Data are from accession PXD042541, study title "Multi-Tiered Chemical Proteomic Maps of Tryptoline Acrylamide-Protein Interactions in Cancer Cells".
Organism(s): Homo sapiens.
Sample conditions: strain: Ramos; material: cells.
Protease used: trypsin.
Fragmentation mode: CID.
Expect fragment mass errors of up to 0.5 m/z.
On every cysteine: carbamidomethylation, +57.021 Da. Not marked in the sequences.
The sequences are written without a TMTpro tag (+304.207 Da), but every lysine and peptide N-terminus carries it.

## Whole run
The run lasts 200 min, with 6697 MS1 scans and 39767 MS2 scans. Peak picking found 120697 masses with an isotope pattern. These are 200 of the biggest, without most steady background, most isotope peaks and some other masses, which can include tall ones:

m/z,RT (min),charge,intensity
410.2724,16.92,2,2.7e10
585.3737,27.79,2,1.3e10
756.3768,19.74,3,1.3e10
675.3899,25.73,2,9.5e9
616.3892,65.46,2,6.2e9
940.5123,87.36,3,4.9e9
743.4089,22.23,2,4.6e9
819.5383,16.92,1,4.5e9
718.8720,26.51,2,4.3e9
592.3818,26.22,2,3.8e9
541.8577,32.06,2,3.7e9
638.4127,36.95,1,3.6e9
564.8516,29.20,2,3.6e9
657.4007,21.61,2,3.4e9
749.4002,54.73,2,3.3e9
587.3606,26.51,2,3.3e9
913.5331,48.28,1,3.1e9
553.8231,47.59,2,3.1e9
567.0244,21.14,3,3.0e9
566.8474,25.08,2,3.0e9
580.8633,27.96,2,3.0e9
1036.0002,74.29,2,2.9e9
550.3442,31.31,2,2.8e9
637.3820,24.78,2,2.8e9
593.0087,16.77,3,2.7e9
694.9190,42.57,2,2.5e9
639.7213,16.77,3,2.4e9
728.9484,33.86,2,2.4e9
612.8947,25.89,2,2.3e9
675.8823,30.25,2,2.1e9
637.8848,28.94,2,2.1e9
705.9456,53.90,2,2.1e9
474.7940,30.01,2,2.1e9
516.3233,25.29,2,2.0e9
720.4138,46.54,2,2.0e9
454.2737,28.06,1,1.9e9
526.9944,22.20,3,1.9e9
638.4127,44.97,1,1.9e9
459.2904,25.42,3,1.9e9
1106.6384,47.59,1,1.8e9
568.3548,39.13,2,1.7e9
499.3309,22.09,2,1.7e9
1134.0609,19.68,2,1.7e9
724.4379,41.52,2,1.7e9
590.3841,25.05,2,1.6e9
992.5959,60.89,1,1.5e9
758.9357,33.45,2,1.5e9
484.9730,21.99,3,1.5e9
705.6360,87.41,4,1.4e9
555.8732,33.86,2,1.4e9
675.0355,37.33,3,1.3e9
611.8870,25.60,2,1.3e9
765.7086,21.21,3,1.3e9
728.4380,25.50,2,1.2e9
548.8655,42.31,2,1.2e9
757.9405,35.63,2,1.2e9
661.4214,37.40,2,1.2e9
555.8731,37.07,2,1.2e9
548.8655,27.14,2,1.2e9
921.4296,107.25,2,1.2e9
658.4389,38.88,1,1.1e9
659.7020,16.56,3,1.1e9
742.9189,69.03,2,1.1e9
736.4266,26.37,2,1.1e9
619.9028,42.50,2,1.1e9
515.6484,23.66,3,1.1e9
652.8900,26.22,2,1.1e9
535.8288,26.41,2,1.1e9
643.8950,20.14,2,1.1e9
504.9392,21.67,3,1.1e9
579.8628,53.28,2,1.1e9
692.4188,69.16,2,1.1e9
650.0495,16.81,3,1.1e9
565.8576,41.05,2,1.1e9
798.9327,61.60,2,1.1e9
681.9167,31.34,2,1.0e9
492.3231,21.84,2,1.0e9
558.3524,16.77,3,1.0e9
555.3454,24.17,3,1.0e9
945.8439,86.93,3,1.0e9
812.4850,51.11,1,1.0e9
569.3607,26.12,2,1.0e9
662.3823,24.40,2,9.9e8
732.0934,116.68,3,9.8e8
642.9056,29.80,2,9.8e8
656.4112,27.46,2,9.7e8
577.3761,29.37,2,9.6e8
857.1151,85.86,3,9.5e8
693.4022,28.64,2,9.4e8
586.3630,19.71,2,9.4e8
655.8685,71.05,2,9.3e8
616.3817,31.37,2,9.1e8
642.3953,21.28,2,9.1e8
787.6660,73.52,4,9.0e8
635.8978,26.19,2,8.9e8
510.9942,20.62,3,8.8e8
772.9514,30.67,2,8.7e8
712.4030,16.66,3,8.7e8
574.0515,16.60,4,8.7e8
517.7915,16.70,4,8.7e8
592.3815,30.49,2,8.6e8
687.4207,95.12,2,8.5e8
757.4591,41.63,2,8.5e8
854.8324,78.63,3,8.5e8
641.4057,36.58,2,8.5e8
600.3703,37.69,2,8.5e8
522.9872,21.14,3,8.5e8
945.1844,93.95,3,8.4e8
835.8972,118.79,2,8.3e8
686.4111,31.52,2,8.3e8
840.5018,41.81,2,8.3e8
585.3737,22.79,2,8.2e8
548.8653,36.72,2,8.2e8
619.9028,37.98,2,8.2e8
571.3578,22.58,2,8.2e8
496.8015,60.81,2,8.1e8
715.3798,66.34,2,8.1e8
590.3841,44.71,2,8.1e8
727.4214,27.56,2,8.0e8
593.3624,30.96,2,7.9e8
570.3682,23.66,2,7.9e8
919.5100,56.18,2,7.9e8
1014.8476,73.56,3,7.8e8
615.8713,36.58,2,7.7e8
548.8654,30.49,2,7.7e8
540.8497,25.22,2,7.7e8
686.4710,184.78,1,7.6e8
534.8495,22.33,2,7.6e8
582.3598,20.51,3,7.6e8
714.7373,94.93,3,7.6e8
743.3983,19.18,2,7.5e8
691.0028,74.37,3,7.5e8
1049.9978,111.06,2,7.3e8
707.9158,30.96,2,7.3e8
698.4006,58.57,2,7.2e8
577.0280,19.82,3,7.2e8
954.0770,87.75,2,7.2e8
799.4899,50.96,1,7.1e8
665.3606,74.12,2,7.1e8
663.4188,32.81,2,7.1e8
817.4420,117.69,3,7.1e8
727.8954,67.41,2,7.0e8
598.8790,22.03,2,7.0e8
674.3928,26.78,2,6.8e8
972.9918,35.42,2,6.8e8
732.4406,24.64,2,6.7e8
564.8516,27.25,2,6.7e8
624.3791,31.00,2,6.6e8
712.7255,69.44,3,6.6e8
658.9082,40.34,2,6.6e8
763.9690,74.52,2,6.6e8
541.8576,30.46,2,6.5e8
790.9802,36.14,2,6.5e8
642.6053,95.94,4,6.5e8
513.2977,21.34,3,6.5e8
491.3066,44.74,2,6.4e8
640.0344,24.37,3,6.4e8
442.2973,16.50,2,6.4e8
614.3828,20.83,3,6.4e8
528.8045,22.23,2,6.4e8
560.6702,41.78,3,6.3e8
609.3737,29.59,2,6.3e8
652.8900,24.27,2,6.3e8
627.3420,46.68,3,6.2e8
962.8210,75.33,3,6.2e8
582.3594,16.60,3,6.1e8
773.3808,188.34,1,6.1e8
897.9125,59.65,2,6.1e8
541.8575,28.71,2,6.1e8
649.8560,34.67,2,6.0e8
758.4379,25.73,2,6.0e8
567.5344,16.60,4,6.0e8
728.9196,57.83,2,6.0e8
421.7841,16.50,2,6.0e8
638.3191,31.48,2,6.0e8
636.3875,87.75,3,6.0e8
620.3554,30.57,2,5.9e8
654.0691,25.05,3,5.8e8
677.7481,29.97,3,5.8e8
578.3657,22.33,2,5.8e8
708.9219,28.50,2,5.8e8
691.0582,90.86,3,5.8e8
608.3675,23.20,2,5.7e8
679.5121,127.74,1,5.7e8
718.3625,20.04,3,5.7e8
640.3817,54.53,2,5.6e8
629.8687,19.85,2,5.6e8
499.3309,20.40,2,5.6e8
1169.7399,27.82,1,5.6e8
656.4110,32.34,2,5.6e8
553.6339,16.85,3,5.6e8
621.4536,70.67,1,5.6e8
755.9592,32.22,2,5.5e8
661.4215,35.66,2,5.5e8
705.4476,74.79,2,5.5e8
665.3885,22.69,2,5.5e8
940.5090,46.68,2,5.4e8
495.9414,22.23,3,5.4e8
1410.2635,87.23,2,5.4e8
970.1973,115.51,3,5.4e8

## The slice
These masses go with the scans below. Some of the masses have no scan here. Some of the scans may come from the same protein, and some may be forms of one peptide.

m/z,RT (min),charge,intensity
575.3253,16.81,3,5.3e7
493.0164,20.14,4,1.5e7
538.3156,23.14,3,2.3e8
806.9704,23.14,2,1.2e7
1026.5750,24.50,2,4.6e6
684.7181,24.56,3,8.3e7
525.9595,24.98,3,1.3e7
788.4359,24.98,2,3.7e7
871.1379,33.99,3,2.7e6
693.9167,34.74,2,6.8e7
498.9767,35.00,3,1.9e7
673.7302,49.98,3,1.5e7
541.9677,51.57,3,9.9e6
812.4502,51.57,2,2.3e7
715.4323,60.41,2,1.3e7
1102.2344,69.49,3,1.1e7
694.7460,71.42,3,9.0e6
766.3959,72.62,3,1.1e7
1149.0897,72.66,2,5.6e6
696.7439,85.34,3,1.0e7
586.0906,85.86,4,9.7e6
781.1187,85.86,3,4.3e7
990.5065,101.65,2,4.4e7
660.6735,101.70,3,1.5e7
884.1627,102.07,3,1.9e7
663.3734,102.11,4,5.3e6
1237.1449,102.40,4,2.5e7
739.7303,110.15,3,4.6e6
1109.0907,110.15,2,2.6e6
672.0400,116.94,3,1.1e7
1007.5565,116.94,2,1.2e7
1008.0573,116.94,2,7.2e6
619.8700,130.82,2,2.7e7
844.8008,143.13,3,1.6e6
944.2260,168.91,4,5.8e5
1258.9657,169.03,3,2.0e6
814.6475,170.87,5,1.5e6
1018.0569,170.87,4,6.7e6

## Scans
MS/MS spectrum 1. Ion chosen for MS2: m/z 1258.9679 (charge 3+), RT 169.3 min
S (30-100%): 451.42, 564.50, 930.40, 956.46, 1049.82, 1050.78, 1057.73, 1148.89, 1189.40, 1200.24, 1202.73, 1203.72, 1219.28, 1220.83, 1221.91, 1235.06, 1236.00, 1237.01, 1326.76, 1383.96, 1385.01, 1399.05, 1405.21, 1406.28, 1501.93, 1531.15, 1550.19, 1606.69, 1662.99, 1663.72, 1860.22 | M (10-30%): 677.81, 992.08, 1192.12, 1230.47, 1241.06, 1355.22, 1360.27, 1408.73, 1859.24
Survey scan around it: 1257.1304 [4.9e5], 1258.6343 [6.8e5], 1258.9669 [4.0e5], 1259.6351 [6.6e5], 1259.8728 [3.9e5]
Best hit: YM(+15.99)NNITYYFDNVSSTELYSVDQELLK picked at isotope +1
Est. probability: 50%
Could also be: YM(+15.99)NNITYYFDN(+0.98)VSSTELYSVDQELLK (40%)
Source protein: La-related protein 1 (LARP1, Q6PKG0)
Explained peaks (first sequence): 451.42 [y1], 564.50 [y2], 677.81 [y3], 956.46 [b5], 1049.82 [y6], 1050.78 [y6 isotope], 1057.73 [b6], 1148.89 [y7], 1202.73 [b7-H2O], 1220.83 [b7], 1236.00 [y8], 1237.01 [y8 isotope], 1383.96 [b8], 1385.01 [b8 isotope], 1399.05 [y9], 1531.15 [b9], 1859.24 [b12]

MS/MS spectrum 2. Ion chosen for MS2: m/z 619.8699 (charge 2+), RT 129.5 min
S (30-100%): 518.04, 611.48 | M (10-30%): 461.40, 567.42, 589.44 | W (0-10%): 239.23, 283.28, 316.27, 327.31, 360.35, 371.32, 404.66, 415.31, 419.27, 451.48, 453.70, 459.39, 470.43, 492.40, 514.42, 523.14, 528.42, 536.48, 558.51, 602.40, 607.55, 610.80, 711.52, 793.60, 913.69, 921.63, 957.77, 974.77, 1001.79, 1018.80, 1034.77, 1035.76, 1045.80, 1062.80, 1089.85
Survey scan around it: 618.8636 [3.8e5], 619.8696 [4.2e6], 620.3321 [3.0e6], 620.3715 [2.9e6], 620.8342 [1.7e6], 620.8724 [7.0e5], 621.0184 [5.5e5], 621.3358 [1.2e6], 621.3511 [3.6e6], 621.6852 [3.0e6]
Best hit: none found

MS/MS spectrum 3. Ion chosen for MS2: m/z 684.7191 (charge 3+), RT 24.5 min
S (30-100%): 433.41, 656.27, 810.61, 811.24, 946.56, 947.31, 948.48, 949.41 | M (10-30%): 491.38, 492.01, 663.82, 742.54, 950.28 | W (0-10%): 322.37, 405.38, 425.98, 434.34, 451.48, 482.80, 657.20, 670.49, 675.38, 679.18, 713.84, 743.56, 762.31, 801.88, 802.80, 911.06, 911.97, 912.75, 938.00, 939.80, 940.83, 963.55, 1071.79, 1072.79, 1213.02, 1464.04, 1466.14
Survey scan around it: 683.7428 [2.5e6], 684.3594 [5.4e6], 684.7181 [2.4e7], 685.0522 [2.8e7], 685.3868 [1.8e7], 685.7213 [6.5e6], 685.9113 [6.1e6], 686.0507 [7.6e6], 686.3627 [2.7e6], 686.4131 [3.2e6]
Best hit: QPPDVTENPYRK
Est. probability: 99%
Could also be: nothing close
Source protein: CWF19-like protein 1 (CWF19L1, Q69YN2)
Explained peaks: 405.38 [a1], 433.41 [b1], 434.34 [b1 isotope], 451.48 [y1], 491.38 [y5^2+], 656.27 [y8^2+], 679.18 [p-H2O^3+], 713.84 [y9^2+], 742.54 [b4], 743.56 [b4 isotope], 762.31 [y10^2+], 810.61 [y11^2+], 1071.79 [b7], 1072.79 [b7 isotope]

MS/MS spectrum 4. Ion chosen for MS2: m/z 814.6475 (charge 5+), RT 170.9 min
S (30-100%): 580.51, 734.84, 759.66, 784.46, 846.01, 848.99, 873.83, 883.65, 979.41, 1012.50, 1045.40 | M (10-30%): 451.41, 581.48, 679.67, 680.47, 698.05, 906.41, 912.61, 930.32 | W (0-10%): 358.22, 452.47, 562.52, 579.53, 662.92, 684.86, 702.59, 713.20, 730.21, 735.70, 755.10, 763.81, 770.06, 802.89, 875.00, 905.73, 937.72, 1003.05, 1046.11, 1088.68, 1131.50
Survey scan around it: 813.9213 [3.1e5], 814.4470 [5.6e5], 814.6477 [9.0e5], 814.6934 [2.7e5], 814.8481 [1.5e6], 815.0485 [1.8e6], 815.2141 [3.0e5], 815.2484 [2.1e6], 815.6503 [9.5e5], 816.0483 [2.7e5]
Best hit: GGLSDDHVLILPIGHYQSVVELSAEVVEEVEK
Est. probability: 90%
Could also be: nothing close
Source protein: CWF19-like protein 1 (CWF19L1, Q69YN2)
Explained peaks: 451.41 [y1], 452.47 [y1 isotope], 562.52 [y2-H2O], 580.51 [y2], 581.48 [y2 isotope], 679.67 [y3], 713.20 [b11^2+], 883.65 [b22^3+], 906.41 [b15-H2O^2+ or b23-H2O^3+], 912.61 [b23^3+], 937.72 [y5], 1045.40 [b27^3+]

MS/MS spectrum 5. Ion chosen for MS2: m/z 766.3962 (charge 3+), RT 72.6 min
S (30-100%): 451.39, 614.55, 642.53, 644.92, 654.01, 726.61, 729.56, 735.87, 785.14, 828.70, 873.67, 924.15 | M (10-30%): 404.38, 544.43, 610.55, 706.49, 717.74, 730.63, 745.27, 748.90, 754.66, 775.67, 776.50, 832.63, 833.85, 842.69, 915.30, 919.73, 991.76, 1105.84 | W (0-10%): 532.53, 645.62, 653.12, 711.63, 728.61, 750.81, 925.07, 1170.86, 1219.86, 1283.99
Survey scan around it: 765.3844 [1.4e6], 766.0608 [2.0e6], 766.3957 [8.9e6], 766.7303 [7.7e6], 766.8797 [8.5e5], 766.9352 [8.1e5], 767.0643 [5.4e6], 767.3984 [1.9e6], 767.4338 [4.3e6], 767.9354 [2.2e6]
Best hit: VQNEGSWNSYVDYK
Est. probability: 99%
Could also be: nothing close
Source protein: Sorting nexin-11 (SNX11, Q9Y5W9)
Explained peaks: 404.38 [b1], 451.39 [y1], 532.53 [b2], 544.43 [b7-H2O^2+], 610.55 [b8^2+], 614.55 [y2], 644.92 [b9-H2O^2+], 654.01 [b9^2+], 711.63 [y3-H2O], 726.61 [b10-H2O^2+], 729.56 [y3], 730.63 [y3 isotope], 775.67 [b4], 776.50 [b4 isotope], 785.14 [b11^2+], 828.70 [y4], 832.63 [b5], 833.85 [b12-H2O^2+], 842.69 [b12^2+], 915.30 [b13-H2O^2+], 919.73 [b6], 924.15 [b13^2+], 991.76 [y5], 1105.84 [b7], 1219.86 [b8]

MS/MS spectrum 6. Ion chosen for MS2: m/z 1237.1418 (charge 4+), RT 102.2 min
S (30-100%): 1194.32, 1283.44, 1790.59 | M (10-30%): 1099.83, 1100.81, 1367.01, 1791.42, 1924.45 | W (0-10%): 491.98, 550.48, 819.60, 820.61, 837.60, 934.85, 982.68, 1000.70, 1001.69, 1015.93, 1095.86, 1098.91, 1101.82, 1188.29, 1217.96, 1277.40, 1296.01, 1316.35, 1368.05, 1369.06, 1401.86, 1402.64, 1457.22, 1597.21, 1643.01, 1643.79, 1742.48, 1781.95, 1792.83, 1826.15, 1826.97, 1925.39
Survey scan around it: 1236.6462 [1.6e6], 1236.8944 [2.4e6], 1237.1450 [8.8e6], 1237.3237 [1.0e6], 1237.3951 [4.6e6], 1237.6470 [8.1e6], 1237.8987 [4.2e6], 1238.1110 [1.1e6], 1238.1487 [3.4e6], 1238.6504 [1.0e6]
Best hit: GSESATYVPVAPPTPAWQPEIKPEPAWHDQ(+0.98)DETSSVK
Est. probability: 65%
Could also be: nothing close
Source protein: La-related protein 1 (LARP1, Q6PKG0), if the peptide is right
Explained peaks: 837.60 [b6], 982.68 [b7-H2O], 1000.70 [b7], 1001.69 [b7 isotope], 1095.86 [y23^3+], 1099.83 [b8], 1100.81 [b8 isotope], 1194.32 [y26^3+], 1217.96 [y27^3+], 1283.44 [y29^3+], 1296.01 [b10], 1316.35 [y30^3+], 1367.01 [b11], 1368.05 [b11 isotope], 1401.86 [y19^2+], 1643.01 [y23^2+], 1790.59 [y26^2+], 1826.15 [y27^2+], 1924.45 [y29^2+]

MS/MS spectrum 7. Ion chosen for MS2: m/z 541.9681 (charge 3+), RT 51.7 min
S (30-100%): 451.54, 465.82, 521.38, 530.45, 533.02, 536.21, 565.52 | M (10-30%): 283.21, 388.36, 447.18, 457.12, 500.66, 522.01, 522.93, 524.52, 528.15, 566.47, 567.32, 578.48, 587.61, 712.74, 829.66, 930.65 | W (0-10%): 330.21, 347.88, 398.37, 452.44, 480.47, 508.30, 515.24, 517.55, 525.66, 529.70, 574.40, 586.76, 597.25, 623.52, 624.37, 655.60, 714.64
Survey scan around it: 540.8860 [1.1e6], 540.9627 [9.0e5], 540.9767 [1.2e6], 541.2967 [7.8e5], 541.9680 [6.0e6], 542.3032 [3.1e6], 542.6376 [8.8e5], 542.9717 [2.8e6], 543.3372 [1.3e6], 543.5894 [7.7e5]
Best hit: VYFDTENK
Est. probability: 99%
Could also be: nothing close
Source protein: Elongation factor G, mitochondrial (GFM1, Q96RP9)
Explained peaks: 347.88 [y3^2+], 398.37 [y4^2+], 451.54 [y1], 452.44 [y1 isotope], 457.12 [b5-H2O^2+], 465.82 [b5^2+], 521.38 [b6-H2O^2+], 529.70 [y6^2+], 530.45 [b6^2+], 536.21 [p-H2O^3+], 565.52 [y2], 566.47 [y2 isotope], 578.48 [b7-H2O^2+], 587.61 [b7^2+], 714.64 [b3], 829.66 [b4], 930.65 [b5]

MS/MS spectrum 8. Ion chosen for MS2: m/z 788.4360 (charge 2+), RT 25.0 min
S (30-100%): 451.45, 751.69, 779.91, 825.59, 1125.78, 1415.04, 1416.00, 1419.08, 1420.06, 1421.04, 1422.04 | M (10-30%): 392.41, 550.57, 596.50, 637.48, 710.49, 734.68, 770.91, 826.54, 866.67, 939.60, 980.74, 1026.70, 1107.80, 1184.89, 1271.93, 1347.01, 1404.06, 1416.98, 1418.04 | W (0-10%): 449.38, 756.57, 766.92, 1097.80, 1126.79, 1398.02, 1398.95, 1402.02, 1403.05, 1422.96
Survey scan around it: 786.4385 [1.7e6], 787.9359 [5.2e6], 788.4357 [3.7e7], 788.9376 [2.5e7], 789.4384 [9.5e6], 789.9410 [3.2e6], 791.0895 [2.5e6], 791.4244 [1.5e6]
Best hit: SGFNDNSVK
Est. probability: 99%
Could also be: nothing close
Source protein: 5'-3' exoribonuclease 1 (XRN1, Q8IZH2)
Explained peaks: 392.41 [b1], 449.38 [b2], 451.45 [y1], 550.57 [y2], 596.50 [b3], 637.48 [y3], 710.49 [b4], 734.68 [y4-NH3], 751.69 [y4], 779.91 [p-H2O^2+], 825.59 [b5], 826.54 [b5 isotope], 866.67 [y5], 939.60 [b6], 980.74 [y6], 1026.70 [b7], 1097.80 [a8], 1107.80 [b8-H2O], 1125.78 [b8], 1126.79 [b8 isotope], 1184.89 [y8]

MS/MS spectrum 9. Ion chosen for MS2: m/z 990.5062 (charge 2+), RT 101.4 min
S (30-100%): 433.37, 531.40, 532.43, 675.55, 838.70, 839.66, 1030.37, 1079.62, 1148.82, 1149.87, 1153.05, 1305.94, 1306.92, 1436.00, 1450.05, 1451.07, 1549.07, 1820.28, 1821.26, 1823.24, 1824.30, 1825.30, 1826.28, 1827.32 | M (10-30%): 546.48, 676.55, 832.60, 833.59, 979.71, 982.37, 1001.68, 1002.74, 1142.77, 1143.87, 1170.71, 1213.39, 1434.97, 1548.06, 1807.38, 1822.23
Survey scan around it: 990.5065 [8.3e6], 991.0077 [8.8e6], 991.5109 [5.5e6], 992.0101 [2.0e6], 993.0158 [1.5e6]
Best hit: QIEYYFSVDNLER
Est. probability: 99%
Could also be: nothing close
Source protein: La-related protein 1 (LARP1, Q6PKG0)
Explained peaks: 433.37 [b1], 531.40 [y4], 532.43 [y4 isotope], 546.48 [b2], 675.55 [b3], 676.55 [b3 isotope], 832.60 [y7], 838.70 [b4], 979.71 [y8], 1001.68 [b5], 1142.77 [y9], 1148.82 [b6], 1149.87 [b6 isotope], 1305.94 [y10], 1434.97 [y11], 1450.05 [b9], 1548.06 [y12]

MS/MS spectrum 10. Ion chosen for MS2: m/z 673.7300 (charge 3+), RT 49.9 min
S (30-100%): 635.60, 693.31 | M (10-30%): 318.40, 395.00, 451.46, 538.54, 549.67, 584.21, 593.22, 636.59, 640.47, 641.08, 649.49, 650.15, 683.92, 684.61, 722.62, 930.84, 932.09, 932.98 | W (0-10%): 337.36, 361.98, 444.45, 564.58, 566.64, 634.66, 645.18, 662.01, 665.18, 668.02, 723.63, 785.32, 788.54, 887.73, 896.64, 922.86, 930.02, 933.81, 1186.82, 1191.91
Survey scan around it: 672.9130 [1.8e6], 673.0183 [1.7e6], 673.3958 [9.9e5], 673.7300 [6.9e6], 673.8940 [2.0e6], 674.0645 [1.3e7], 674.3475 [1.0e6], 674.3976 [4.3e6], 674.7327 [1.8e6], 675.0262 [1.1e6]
Best hit: RPDDVPLSLSPSK
Est. probability: 99%
Could also be: nothing close
Source protein: Leucine-rich repeat and WD repeat-containing protein 1 (LRWD1, Q9UFC0)
Explained peaks: 318.40 [y3^2+], 337.36 [b3^2+], 361.98 [y4^2+], 395.00 [b4^2+], 444.45 [b5^2+], 451.46 [y1], 538.54 [y2], 549.67 [b7^2+], 584.21 [b8-H2O^2+], 593.22 [b8^2+], 635.60 [y3], 636.59 [y3 isotope], 640.47 [b9-H2O^2+], 649.49 [b9^2+], 665.18 [y10-H2O^2+], 668.02 [p-H2O^3+], 693.31 [b10^2+], 722.62 [y4], 723.63 [y4 isotope], 785.32 [b12^2+], 788.54 [b4], 887.73 [b5], 922.86 [y6]

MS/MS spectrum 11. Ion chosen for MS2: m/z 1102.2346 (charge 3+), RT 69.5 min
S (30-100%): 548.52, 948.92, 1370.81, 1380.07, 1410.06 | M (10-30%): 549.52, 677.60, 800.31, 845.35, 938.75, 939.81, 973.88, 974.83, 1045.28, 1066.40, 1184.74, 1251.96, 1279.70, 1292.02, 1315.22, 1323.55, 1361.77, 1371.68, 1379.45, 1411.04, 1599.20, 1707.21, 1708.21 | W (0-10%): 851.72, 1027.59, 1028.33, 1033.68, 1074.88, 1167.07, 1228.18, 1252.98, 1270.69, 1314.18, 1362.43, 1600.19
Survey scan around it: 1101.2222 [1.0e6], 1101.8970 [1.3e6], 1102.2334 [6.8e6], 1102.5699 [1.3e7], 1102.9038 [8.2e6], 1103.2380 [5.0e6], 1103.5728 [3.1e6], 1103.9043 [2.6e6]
Best hit: TASISSSPSEGTPTVGSYGCTPQSLPK
Est. probability: 90%
Could also be: nothing close
Source protein: La-related protein 1 (LARP1, Q6PKG0)
Explained peaks: 548.52 [y2], 549.52 [y2 isotope], 677.60 [b4], 800.31 [y12^2+], 845.35 [b15-H2O^2+], 851.72 [b6], 938.75 [b7], 939.81 [b7 isotope], 948.92 [y15^2+], 973.88 [y6], 974.83 [y6 isotope], 1074.88 [y7], 1251.96 [b10], 1252.98 [b10 isotope], 1292.02 [y9], 1362.43 [y24-H2O^2+], 1379.45 [b25^2+], 1410.06 [b12], 1411.04 [b12 isotope], 1599.20 [y12], 1600.19 [y12 isotope], 1707.21 [b15], 1708.21 [b15 isotope]

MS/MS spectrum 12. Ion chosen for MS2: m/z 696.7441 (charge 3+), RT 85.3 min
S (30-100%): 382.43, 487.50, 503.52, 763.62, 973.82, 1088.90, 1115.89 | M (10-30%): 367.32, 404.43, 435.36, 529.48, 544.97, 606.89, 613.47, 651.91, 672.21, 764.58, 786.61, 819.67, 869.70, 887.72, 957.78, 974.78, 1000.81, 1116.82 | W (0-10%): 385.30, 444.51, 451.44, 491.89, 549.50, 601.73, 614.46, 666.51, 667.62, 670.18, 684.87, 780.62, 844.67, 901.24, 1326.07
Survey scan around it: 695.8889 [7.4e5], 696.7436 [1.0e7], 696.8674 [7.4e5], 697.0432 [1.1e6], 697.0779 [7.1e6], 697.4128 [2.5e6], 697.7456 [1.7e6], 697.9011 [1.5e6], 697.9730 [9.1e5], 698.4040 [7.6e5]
Best hit: VVPGETIDPIPHQLLR
Est. probability: 99%
Could also be: nothing close
Source protein: DNA helicase MCM8 (MCM8, Q9UJA3)
Explained peaks: 382.43 [y6^2+], 404.43 [b1], 435.36 [y11^3+], 444.51 [b6^2+], 487.50 [y8^2+], 503.52 [b2], 529.48 [y4], 544.97 [y9^2+], 549.50 [b8-H2O^2+], 601.73 [y10^2+], 606.89 [b9^2+], 651.91 [y11^2+], 666.51 [y5], 763.62 [y6], 764.58 [y6 isotope], 780.62 [b12^2+], 786.61 [b5], 844.67 [b13^2+], 869.70 [b6-H2O], 887.72 [b6], 901.24 [b14^2+], 957.78 [b15^2+], 973.82 [y8], 974.78 [y8 isotope], 1000.81 [b7], 1088.90 [y9], 1115.89 [b8], 1116.82 [b8 isotope], 1326.07 [b10]

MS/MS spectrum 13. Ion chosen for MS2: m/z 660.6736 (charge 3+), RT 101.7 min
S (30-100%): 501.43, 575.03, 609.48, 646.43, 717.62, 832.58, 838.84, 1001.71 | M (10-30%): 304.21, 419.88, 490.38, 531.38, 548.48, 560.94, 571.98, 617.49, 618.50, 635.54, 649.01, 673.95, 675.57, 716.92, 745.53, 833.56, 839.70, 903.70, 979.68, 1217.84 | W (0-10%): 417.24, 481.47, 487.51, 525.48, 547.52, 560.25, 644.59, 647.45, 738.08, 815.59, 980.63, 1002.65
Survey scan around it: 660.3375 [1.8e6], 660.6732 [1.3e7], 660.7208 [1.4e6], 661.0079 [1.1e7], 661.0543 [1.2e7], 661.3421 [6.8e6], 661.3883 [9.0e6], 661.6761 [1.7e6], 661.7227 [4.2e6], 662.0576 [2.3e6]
Same neutral mass as scan 9, at another charge and at about the same time. Shared peaks include scan 9's b3, b5, y4, y7 and y8.
Best hit: QIEYYFSVDNLER
Est. probability: 99%
Could also be: nothing close
Source protein: La-related protein 1 (LARP1, Q6PKG0)
Explained peaks: 304.21 [y2], 419.88 [b4^2+], 481.47 [y8-H2O^2+], 490.38 [y8^2+], 501.43 [b5^2+], 531.38 [y4], 571.98 [y9^2+], 575.03 [b6^2+], 609.48 [b7-H2O^2+], 618.50 [b7^2+], 644.59 [y10-H2O^2+], 646.43 [y5], 647.45 [y5 isotope], 675.57 [b3], 745.53 [y6], 832.58 [y7], 833.56 [y7 isotope], 838.84 [b11^2+], 903.70 [b12^2+], 979.68 [y8], 980.63 [y8 isotope], 1001.71 [b5], 1002.65 [b5 isotope]

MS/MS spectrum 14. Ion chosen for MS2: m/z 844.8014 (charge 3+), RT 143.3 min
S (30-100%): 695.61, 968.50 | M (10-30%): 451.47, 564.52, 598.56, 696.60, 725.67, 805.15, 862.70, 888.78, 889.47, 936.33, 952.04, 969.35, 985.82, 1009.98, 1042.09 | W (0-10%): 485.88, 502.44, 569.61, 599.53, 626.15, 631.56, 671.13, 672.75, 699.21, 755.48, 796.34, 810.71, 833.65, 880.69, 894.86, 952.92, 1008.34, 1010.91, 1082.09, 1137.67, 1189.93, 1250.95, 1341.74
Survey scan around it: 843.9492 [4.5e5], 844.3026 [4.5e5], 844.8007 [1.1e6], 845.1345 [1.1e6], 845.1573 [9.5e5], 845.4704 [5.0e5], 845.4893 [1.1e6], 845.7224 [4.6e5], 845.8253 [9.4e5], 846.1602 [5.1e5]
Best hit: DLYAIQEIQAEENLFK
Est. probability: 90%
Could also be: nothing close
Source protein: DNA helicase MCM8 (MCM8, Q9UJA3)
Explained peaks: 451.47 [y1], 598.56 [y2], 599.53 [y2 isotope], 626.15 [b8^2+], 725.67 [b10^2+], 862.70 [b5-H2O], 880.69 [b5], 968.50 [b14^2+], 1250.95 [b8]

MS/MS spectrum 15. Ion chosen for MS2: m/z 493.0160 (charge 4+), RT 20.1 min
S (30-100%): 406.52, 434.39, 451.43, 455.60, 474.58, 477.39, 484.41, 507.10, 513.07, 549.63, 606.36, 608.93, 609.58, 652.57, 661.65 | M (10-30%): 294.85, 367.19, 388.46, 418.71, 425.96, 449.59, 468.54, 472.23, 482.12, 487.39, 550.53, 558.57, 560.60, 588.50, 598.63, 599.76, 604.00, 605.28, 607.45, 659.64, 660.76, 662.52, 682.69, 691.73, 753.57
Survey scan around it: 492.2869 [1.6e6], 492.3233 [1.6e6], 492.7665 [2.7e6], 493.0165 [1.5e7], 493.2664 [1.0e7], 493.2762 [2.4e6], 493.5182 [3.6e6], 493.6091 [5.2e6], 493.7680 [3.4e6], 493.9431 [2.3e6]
Best hit: EN(+0.98)GFTQHVYHK
Est. probability: 95%
Could also be: nothing close
Source protein: La-related protein 1 (LARP1, Q6PKG0)
Explained peaks: 406.52 [y7^3+ or a1], 425.96 [y4^2+], 434.39 [b1], 451.43 [y1], 455.60 [y8^3+], 474.58 [y9^3+], 513.07 [y10^3+], 558.57 [y6^2+], 560.60 [b7^2+], 588.50 [y2], 606.36 [b3], 607.45 [b3 isotope], 608.93 [y7^2+], 682.69 [y8^2+ or b9-H2O^2+], 691.73 [b9^2+], 753.57 [b4]

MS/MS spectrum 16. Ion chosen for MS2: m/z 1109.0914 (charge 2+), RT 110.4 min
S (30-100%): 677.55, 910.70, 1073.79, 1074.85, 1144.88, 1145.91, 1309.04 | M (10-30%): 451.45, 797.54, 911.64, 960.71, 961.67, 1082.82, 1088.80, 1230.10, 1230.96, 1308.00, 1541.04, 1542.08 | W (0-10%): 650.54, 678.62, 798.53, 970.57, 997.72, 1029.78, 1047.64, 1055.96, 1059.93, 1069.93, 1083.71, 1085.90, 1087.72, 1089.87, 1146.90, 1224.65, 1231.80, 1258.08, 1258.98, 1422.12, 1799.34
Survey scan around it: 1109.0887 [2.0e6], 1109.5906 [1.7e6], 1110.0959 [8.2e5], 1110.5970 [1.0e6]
Best hit: DTEFIYPSPWPEK
Est. probability: 99%
Could also be: nothing close
Source protein: 5'-3' exoribonuclease 1 (XRN1, Q8IZH2)
Explained peaks: 451.45 [y1], 650.54 [b3], 677.55 [y3], 678.62 [y3 isotope], 797.54 [b4], 798.53 [b4 isotope], 910.70 [b5], 911.64 [b5 isotope], 960.71 [y5], 961.67 [y5 isotope], 1029.78 [y6-H2O], 1047.64 [y6], 1055.96 [b6-H2O], 1073.79 [b6], 1144.88 [y7], 1145.91 [y7 isotope], 1258.08 [b8], 1308.00 [y8], 1541.04 [b10], 1542.08 [b10 isotope]

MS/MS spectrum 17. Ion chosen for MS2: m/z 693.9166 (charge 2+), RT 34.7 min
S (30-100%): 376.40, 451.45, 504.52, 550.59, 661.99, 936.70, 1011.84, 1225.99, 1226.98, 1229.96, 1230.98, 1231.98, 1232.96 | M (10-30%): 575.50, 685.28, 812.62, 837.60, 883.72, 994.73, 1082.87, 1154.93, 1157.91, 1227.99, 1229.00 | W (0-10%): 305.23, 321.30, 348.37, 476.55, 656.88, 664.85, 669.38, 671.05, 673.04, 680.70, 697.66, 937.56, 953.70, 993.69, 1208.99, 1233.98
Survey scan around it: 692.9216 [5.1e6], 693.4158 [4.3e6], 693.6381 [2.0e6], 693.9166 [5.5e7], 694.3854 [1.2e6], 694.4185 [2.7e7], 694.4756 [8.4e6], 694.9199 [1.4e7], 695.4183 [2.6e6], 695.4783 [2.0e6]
Best hit: AQADFVK
Est. probability: 99%
Could also be: nothing close
Source protein: Leucine-rich repeat and WD repeat-containing protein 1 (LRWD1, Q9UFC0)
Explained peaks: 348.37 [a1], 376.40 [b1], 451.45 [y1], 476.55 [a2], 504.52 [b2], 550.59 [y2], 575.50 [b3], 680.70 [y3-NH3], 685.28 [p-H2O^2+], 697.66 [y3], 812.62 [y4], 837.60 [b5], 883.72 [y5], 936.70 [b6], 937.56 [b6 isotope], 993.69 [y6-H2O], 994.73 [y6-NH3], 1011.84 [y6]

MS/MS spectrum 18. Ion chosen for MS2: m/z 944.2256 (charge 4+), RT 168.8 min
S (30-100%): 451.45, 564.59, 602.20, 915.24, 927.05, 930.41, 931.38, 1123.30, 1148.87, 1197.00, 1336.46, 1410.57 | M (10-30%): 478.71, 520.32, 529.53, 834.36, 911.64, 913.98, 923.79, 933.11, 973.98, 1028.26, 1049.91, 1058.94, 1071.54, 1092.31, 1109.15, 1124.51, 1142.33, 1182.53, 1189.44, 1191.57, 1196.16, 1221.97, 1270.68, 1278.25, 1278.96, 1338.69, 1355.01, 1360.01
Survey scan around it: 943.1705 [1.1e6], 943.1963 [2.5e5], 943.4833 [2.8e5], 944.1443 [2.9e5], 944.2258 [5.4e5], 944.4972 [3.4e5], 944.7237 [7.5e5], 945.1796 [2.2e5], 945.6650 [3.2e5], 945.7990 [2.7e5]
Best hit: YM(+15.99)NNITYYFDNVSSTELYSVDQELLK
Est. probability: 60%
Could also be: nothing close
Source protein: La-related protein 1 (LARP1, Q6PKG0), if the peptide is right
Explained peaks: 451.45 [y1], 529.53 [b6^2+], 564.59 [y2], 915.24 [y13^2+], 1049.91 [y6], 1148.87 [y7], 1196.16 [y18^2+]

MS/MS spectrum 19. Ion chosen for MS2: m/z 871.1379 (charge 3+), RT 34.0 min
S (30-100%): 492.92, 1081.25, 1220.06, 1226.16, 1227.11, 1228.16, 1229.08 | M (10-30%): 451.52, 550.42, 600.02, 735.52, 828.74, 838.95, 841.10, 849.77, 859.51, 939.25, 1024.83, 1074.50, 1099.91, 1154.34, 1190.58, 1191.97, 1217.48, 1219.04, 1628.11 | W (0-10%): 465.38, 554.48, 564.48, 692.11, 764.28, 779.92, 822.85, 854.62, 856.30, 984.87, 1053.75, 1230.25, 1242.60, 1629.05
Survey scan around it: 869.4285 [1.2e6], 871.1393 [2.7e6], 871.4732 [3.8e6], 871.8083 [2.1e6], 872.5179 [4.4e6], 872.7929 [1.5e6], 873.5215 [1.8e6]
Best hit: CVGNFGNSSGEVDTKK
Est. probability: 99%
Could also be: nothing close
Source protein: CWF19-like protein 1 (CWF19L1, Q69YN2)
Explained peaks: 451.52 [y1], 465.38 [b1], 492.92 [y3^2+], 550.42 [y4^2+], 564.48 [b2], 600.02 [y5^2+], 735.52 [b4], 779.92 [y9^2+], 854.62 [a5], 856.30 [b14-H2O^2+], 939.25 [y12^2+], 984.87 [y3], 1024.83 [y14^2+], 1053.75 [b7], 1074.50 [y15^2+], 1081.25 [b15^2+], 1099.91 [y4], 1628.11 [b13], 1629.05 [b13 isotope]

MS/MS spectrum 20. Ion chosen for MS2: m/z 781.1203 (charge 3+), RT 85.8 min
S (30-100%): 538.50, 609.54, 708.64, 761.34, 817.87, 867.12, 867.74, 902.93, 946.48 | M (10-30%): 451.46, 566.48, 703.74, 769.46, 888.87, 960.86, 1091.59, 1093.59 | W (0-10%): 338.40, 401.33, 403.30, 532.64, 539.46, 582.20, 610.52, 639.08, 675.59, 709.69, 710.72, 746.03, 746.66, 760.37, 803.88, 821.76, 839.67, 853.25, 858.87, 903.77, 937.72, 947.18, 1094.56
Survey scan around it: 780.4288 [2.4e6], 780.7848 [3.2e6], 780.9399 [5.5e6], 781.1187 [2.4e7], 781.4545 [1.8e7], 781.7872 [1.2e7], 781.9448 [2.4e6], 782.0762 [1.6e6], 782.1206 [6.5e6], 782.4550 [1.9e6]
Best hit: RVDGLAFVNEDIVASK
Est. probability: 99%
Could also be: nothing close
Source protein: Leucine-rich repeat and WD repeat-containing protein 1 (LRWD1, Q9UFC0)
Explained peaks: 338.40 [b3^2+], 451.46 [y1], 538.50 [y2], 539.46 [y2 isotope], 609.54 [y3], 610.52 [y3 isotope], 639.08 [b9^2+], 675.59 [b3], 703.74 [b10^2+], 708.64 [y4], 709.69 [y4 isotope], 761.34 [b11^2+], 817.87 [b12^2+], 821.76 [y5], 867.12 [b13^2+], 902.93 [b14^2+], 946.48 [b15^2+]

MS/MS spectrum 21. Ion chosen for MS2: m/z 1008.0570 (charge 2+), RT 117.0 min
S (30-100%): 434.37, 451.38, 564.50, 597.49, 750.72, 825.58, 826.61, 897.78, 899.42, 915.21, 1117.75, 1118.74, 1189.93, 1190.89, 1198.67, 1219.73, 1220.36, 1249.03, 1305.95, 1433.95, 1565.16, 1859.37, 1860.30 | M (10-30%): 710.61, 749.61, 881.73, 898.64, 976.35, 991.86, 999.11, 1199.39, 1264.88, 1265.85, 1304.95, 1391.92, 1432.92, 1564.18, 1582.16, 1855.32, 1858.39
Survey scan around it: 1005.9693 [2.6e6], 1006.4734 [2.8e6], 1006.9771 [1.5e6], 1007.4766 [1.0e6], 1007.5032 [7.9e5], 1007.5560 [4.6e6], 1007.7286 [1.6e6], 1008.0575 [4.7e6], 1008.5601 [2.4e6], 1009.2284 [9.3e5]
Best hit: EYIDYEFSVLK picked at isotope +1
Est. probability: 99%
Could also be: nothing close
Source protein: 5'-3' exoribonuclease 1 (XRN1, Q8IZH2)
Explained peaks: 434.37 [b1], 451.38 [y1], 564.50 [y2], 597.49 [b2], 710.61 [b3], 750.72 [y4], 825.58 [b4], 826.61 [b4 isotope], 897.78 [y5], 898.64 [y5 isotope], 1117.75 [b6], 1189.93 [y7], 1190.89 [y7 isotope], 1264.88 [b7], 1265.85 [b7 isotope], 1304.95 [y8], 1432.92 [b9-H2O], 1564.18 [b10 or y10-NH3]

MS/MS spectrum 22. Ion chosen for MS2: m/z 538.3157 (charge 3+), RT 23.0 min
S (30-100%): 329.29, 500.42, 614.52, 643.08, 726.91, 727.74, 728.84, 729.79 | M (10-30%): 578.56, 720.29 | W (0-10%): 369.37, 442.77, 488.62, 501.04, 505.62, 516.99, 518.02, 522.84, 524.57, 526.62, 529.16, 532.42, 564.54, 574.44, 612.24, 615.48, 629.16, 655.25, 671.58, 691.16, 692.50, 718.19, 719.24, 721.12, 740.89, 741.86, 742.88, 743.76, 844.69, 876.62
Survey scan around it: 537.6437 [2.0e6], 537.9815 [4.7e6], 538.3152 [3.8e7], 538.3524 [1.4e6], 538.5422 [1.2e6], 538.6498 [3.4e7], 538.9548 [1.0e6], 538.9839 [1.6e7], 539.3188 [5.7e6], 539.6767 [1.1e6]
Best hit: KFDGVEGPR
Est. probability: 99%
Could also be: nothing close
Source protein: La-related protein 1 (LARP1, Q6PKG0)
Explained peaks: 329.29 [y3], 500.42 [b3^2+], 529.16 [b4^2+], 578.56 [b5^2+], 614.52 [y6], 615.48 [y6 isotope], 643.08 [b6^2+], 671.58 [b7^2+], 720.29 [b8^2+], 876.62 [y8]

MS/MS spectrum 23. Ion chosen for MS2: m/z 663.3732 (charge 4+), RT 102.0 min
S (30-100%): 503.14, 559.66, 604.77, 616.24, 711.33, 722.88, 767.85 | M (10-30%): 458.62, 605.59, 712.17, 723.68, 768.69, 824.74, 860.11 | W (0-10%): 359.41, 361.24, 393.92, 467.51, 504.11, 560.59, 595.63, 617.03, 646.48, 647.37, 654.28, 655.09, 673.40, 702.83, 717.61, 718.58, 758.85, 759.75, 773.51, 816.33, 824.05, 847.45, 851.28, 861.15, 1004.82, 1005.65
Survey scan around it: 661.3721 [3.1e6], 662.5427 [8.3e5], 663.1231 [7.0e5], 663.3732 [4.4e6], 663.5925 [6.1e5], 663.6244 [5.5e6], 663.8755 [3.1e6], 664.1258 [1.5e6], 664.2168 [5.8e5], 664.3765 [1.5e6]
Best hit: EVLASEAILNVPDKSDWR
Est. probability: 99%
Could also be: nothing close
Source protein: CWF19-like protein 1 (CWF19L1, Q69YN2)
Explained peaks: 361.24 [y2], 604.77 [y7^2+], 616.24 [b9^2+], 646.48 [b3], 654.28 [y8^2+], 711.33 [y9^2+], 717.61 [b4], 718.58 [b4 isotope], 722.88 [b11^2+], 767.85 [y10^2+], 824.05 [y11^2+]

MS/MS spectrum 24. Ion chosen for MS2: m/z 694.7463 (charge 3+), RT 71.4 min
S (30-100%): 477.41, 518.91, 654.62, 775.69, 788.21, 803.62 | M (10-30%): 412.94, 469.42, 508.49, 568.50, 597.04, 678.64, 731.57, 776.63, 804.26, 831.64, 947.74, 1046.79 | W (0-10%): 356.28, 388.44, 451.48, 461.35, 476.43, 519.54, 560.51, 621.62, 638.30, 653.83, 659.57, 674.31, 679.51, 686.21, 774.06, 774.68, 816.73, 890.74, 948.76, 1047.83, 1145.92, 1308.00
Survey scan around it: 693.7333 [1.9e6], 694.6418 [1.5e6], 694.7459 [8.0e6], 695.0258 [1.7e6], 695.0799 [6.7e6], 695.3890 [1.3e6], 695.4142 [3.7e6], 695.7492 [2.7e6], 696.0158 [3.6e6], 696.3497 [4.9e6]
Best hit: GDPHILVVGDPGLGK
Est. probability: 99%
Could also be: nothing close
Source protein: DNA helicase MCM8 (MCM8, Q9UJA3)
Explained peaks: 356.28 [b4^2+], 388.44 [y5^2+], 412.94 [b5^2+], 451.48 [y1], 469.42 [b6^2+], 477.41 [b2], 508.49 [y2], 518.91 [b7^2+], 568.50 [b8^2+], 597.04 [b9^2+], 621.62 [y3], 654.62 [b10^2+], 678.64 [y4], 679.51 [y4 isotope], 731.57 [b12^2+], 775.69 [y5], 776.63 [y5 isotope], 788.21 [b13^2+], 803.62 [y13^2+], 816.73 [b14^2+], 890.74 [y6], 947.74 [y7], 948.76 [y7 isotope], 1046.79 [y8], 1047.83 [y8 isotope], 1145.92 [y9], 1308.00 [b10]

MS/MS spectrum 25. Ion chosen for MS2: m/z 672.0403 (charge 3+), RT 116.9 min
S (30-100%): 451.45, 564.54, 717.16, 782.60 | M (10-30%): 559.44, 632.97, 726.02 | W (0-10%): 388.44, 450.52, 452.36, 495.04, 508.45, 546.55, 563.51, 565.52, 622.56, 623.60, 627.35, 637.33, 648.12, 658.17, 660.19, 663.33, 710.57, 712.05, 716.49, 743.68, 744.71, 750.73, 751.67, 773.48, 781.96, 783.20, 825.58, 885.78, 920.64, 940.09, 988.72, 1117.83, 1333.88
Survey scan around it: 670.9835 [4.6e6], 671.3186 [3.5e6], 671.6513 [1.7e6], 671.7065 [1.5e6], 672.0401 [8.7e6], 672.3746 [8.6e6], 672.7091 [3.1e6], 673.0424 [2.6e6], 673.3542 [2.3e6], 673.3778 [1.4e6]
Best hit: EYIDYEFSVLK
Est. probability: 99%
Could also be: nothing close
Source protein: 5'-3' exoribonuclease 1 (XRN1, Q8IZH2)
Explained peaks: 451.45 [y1], 452.36 [y1 isotope], 495.04 [b5^2+], 559.44 [b6^2+], 564.54 [y2], 565.52 [y2 isotope], 632.97 [b7^2+], 710.57 [b3], 717.16 [b9-H2O^2+], 726.02 [b9^2+], 773.48 [b10-H2O^2+], 782.60 [b10^2+], 825.58 [b4], 988.72 [b5], 1117.83 [b6]

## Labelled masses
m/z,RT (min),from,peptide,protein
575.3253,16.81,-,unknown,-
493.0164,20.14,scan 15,EN(+0.98)GFTQHVYHK,LARP1
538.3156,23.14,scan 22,KFDGVEGPR,LARP1
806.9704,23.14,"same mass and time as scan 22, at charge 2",KFDGVEGPR,LARP1
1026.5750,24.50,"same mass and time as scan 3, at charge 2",QPPDVTENPYRK,CWF19L1
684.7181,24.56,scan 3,QPPDVTENPYRK,CWF19L1
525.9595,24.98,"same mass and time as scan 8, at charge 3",SGFNDNSVK,XRN1
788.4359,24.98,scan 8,SGFNDNSVK,XRN1
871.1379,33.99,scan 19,CVGNFGNSSGEVDTKK,CWF19L1
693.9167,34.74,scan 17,AQADFVK,LRWD1
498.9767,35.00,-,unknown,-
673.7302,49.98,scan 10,RPDDVPLSLSPSK,LRWD1
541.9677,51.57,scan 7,VYFDTENK,GFM1
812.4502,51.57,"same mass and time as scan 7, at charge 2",VYFDTENK,GFM1
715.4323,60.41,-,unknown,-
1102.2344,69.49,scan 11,TASISSSPSEGTPTVGSYGCTPQSLPK,LARP1
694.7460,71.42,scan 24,GDPHILVVGDPGLGK,MCM8
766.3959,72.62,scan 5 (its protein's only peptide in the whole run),VQNEGSWNSYVDYK,SNX11 (rests on one peptide)
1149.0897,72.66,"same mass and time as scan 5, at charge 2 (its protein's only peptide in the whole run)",VQNEGSWNSYVDYK,SNX11 (rests on one peptide)
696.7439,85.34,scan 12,VVPGETIDPIPHQLLR,MCM8
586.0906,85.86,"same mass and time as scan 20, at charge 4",RVDGLAFVNEDIVASK,LRWD1
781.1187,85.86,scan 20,RVDGLAFVNEDIVASK,LRWD1
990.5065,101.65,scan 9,QIEYYFSVDNLER,LARP1
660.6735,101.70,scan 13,QIEYYFSVDNLER,LARP1
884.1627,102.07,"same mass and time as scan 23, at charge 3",EVLASEAILNVPDKSDWR,CWF19L1
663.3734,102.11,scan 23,EVLASEAILNVPDKSDWR,CWF19L1
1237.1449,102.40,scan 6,GSESATYVPVAPPTPAWQPEIKPEPAWHDQ(+0.98)DETSSVK (uncertain),"LARP1, if the peptide is right"
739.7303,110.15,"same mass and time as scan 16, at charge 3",DTEFIYPSPWPEK,XRN1
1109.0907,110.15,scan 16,DTEFIYPSPWPEK,XRN1
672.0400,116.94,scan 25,EYIDYEFSVLK,XRN1
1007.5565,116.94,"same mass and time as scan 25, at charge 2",EYIDYEFSVLK,XRN1
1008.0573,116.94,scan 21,EYIDYEFSVLK picked at isotope +1,XRN1
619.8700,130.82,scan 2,unknown,-
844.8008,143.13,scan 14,DLYAIQEIQAEENLFK,MCM8
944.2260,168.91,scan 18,YM(+15.99)NNITYYFDNVSSTELYSVDQELLK (uncertain),"LARP1, if the peptide is right"
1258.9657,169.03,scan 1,YM(+15.99)NNITYYFDNVSSTELYSVDQELLK picked at isotope +1 (uncertain),LARP1
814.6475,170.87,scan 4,GGLSDDHVLILPIGHYQSVVELSAEVVEEVEK,CWF19L1
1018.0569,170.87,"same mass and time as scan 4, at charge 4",GGLSDDHVLILPIGHYQSVVELSAEVVEEVEK,CWF19L1

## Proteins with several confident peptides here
- Scans 1, 9, 11, 13, 15 and 22: 5 peptides of La-related protein 1 (LARP1, Q6PKG0). These scans cover residues 367-375, 379-404, 410-422, 845-871 and 882-892 of its 1096 residues. Scans 6 and 18 may belong here too.
- Scans 3, 4, 19 and 23: 4 peptides of CWF19-like protein 1 (CWF19L1, Q69YN2). These scans cover residues 160-175, 257-268, 356-387 and 492-509 of its 538 residues.
- Scans 8, 16, 21 and 25: 3 peptides of 5'-3' exoribonuclease 1 (XRN1, Q8IZH2). These scans cover residues 256-266, 606-618 and 1273-1281 of its 1706 residues.
- Scans 10, 17 and 20: 3 peptides of Leucine-rich repeat and WD repeat-containing protein 1 (LRWD1, Q9UFC0). These scans cover residues 165-171, 234-246 and 499-514 of its 647 residues.
- Scans 12, 14 and 24: 3 peptides of DNA helicase MCM8 (MCM8, Q9UJA3). These scans cover residues 389-404, 446-460 and 652-667 of its 840 residues.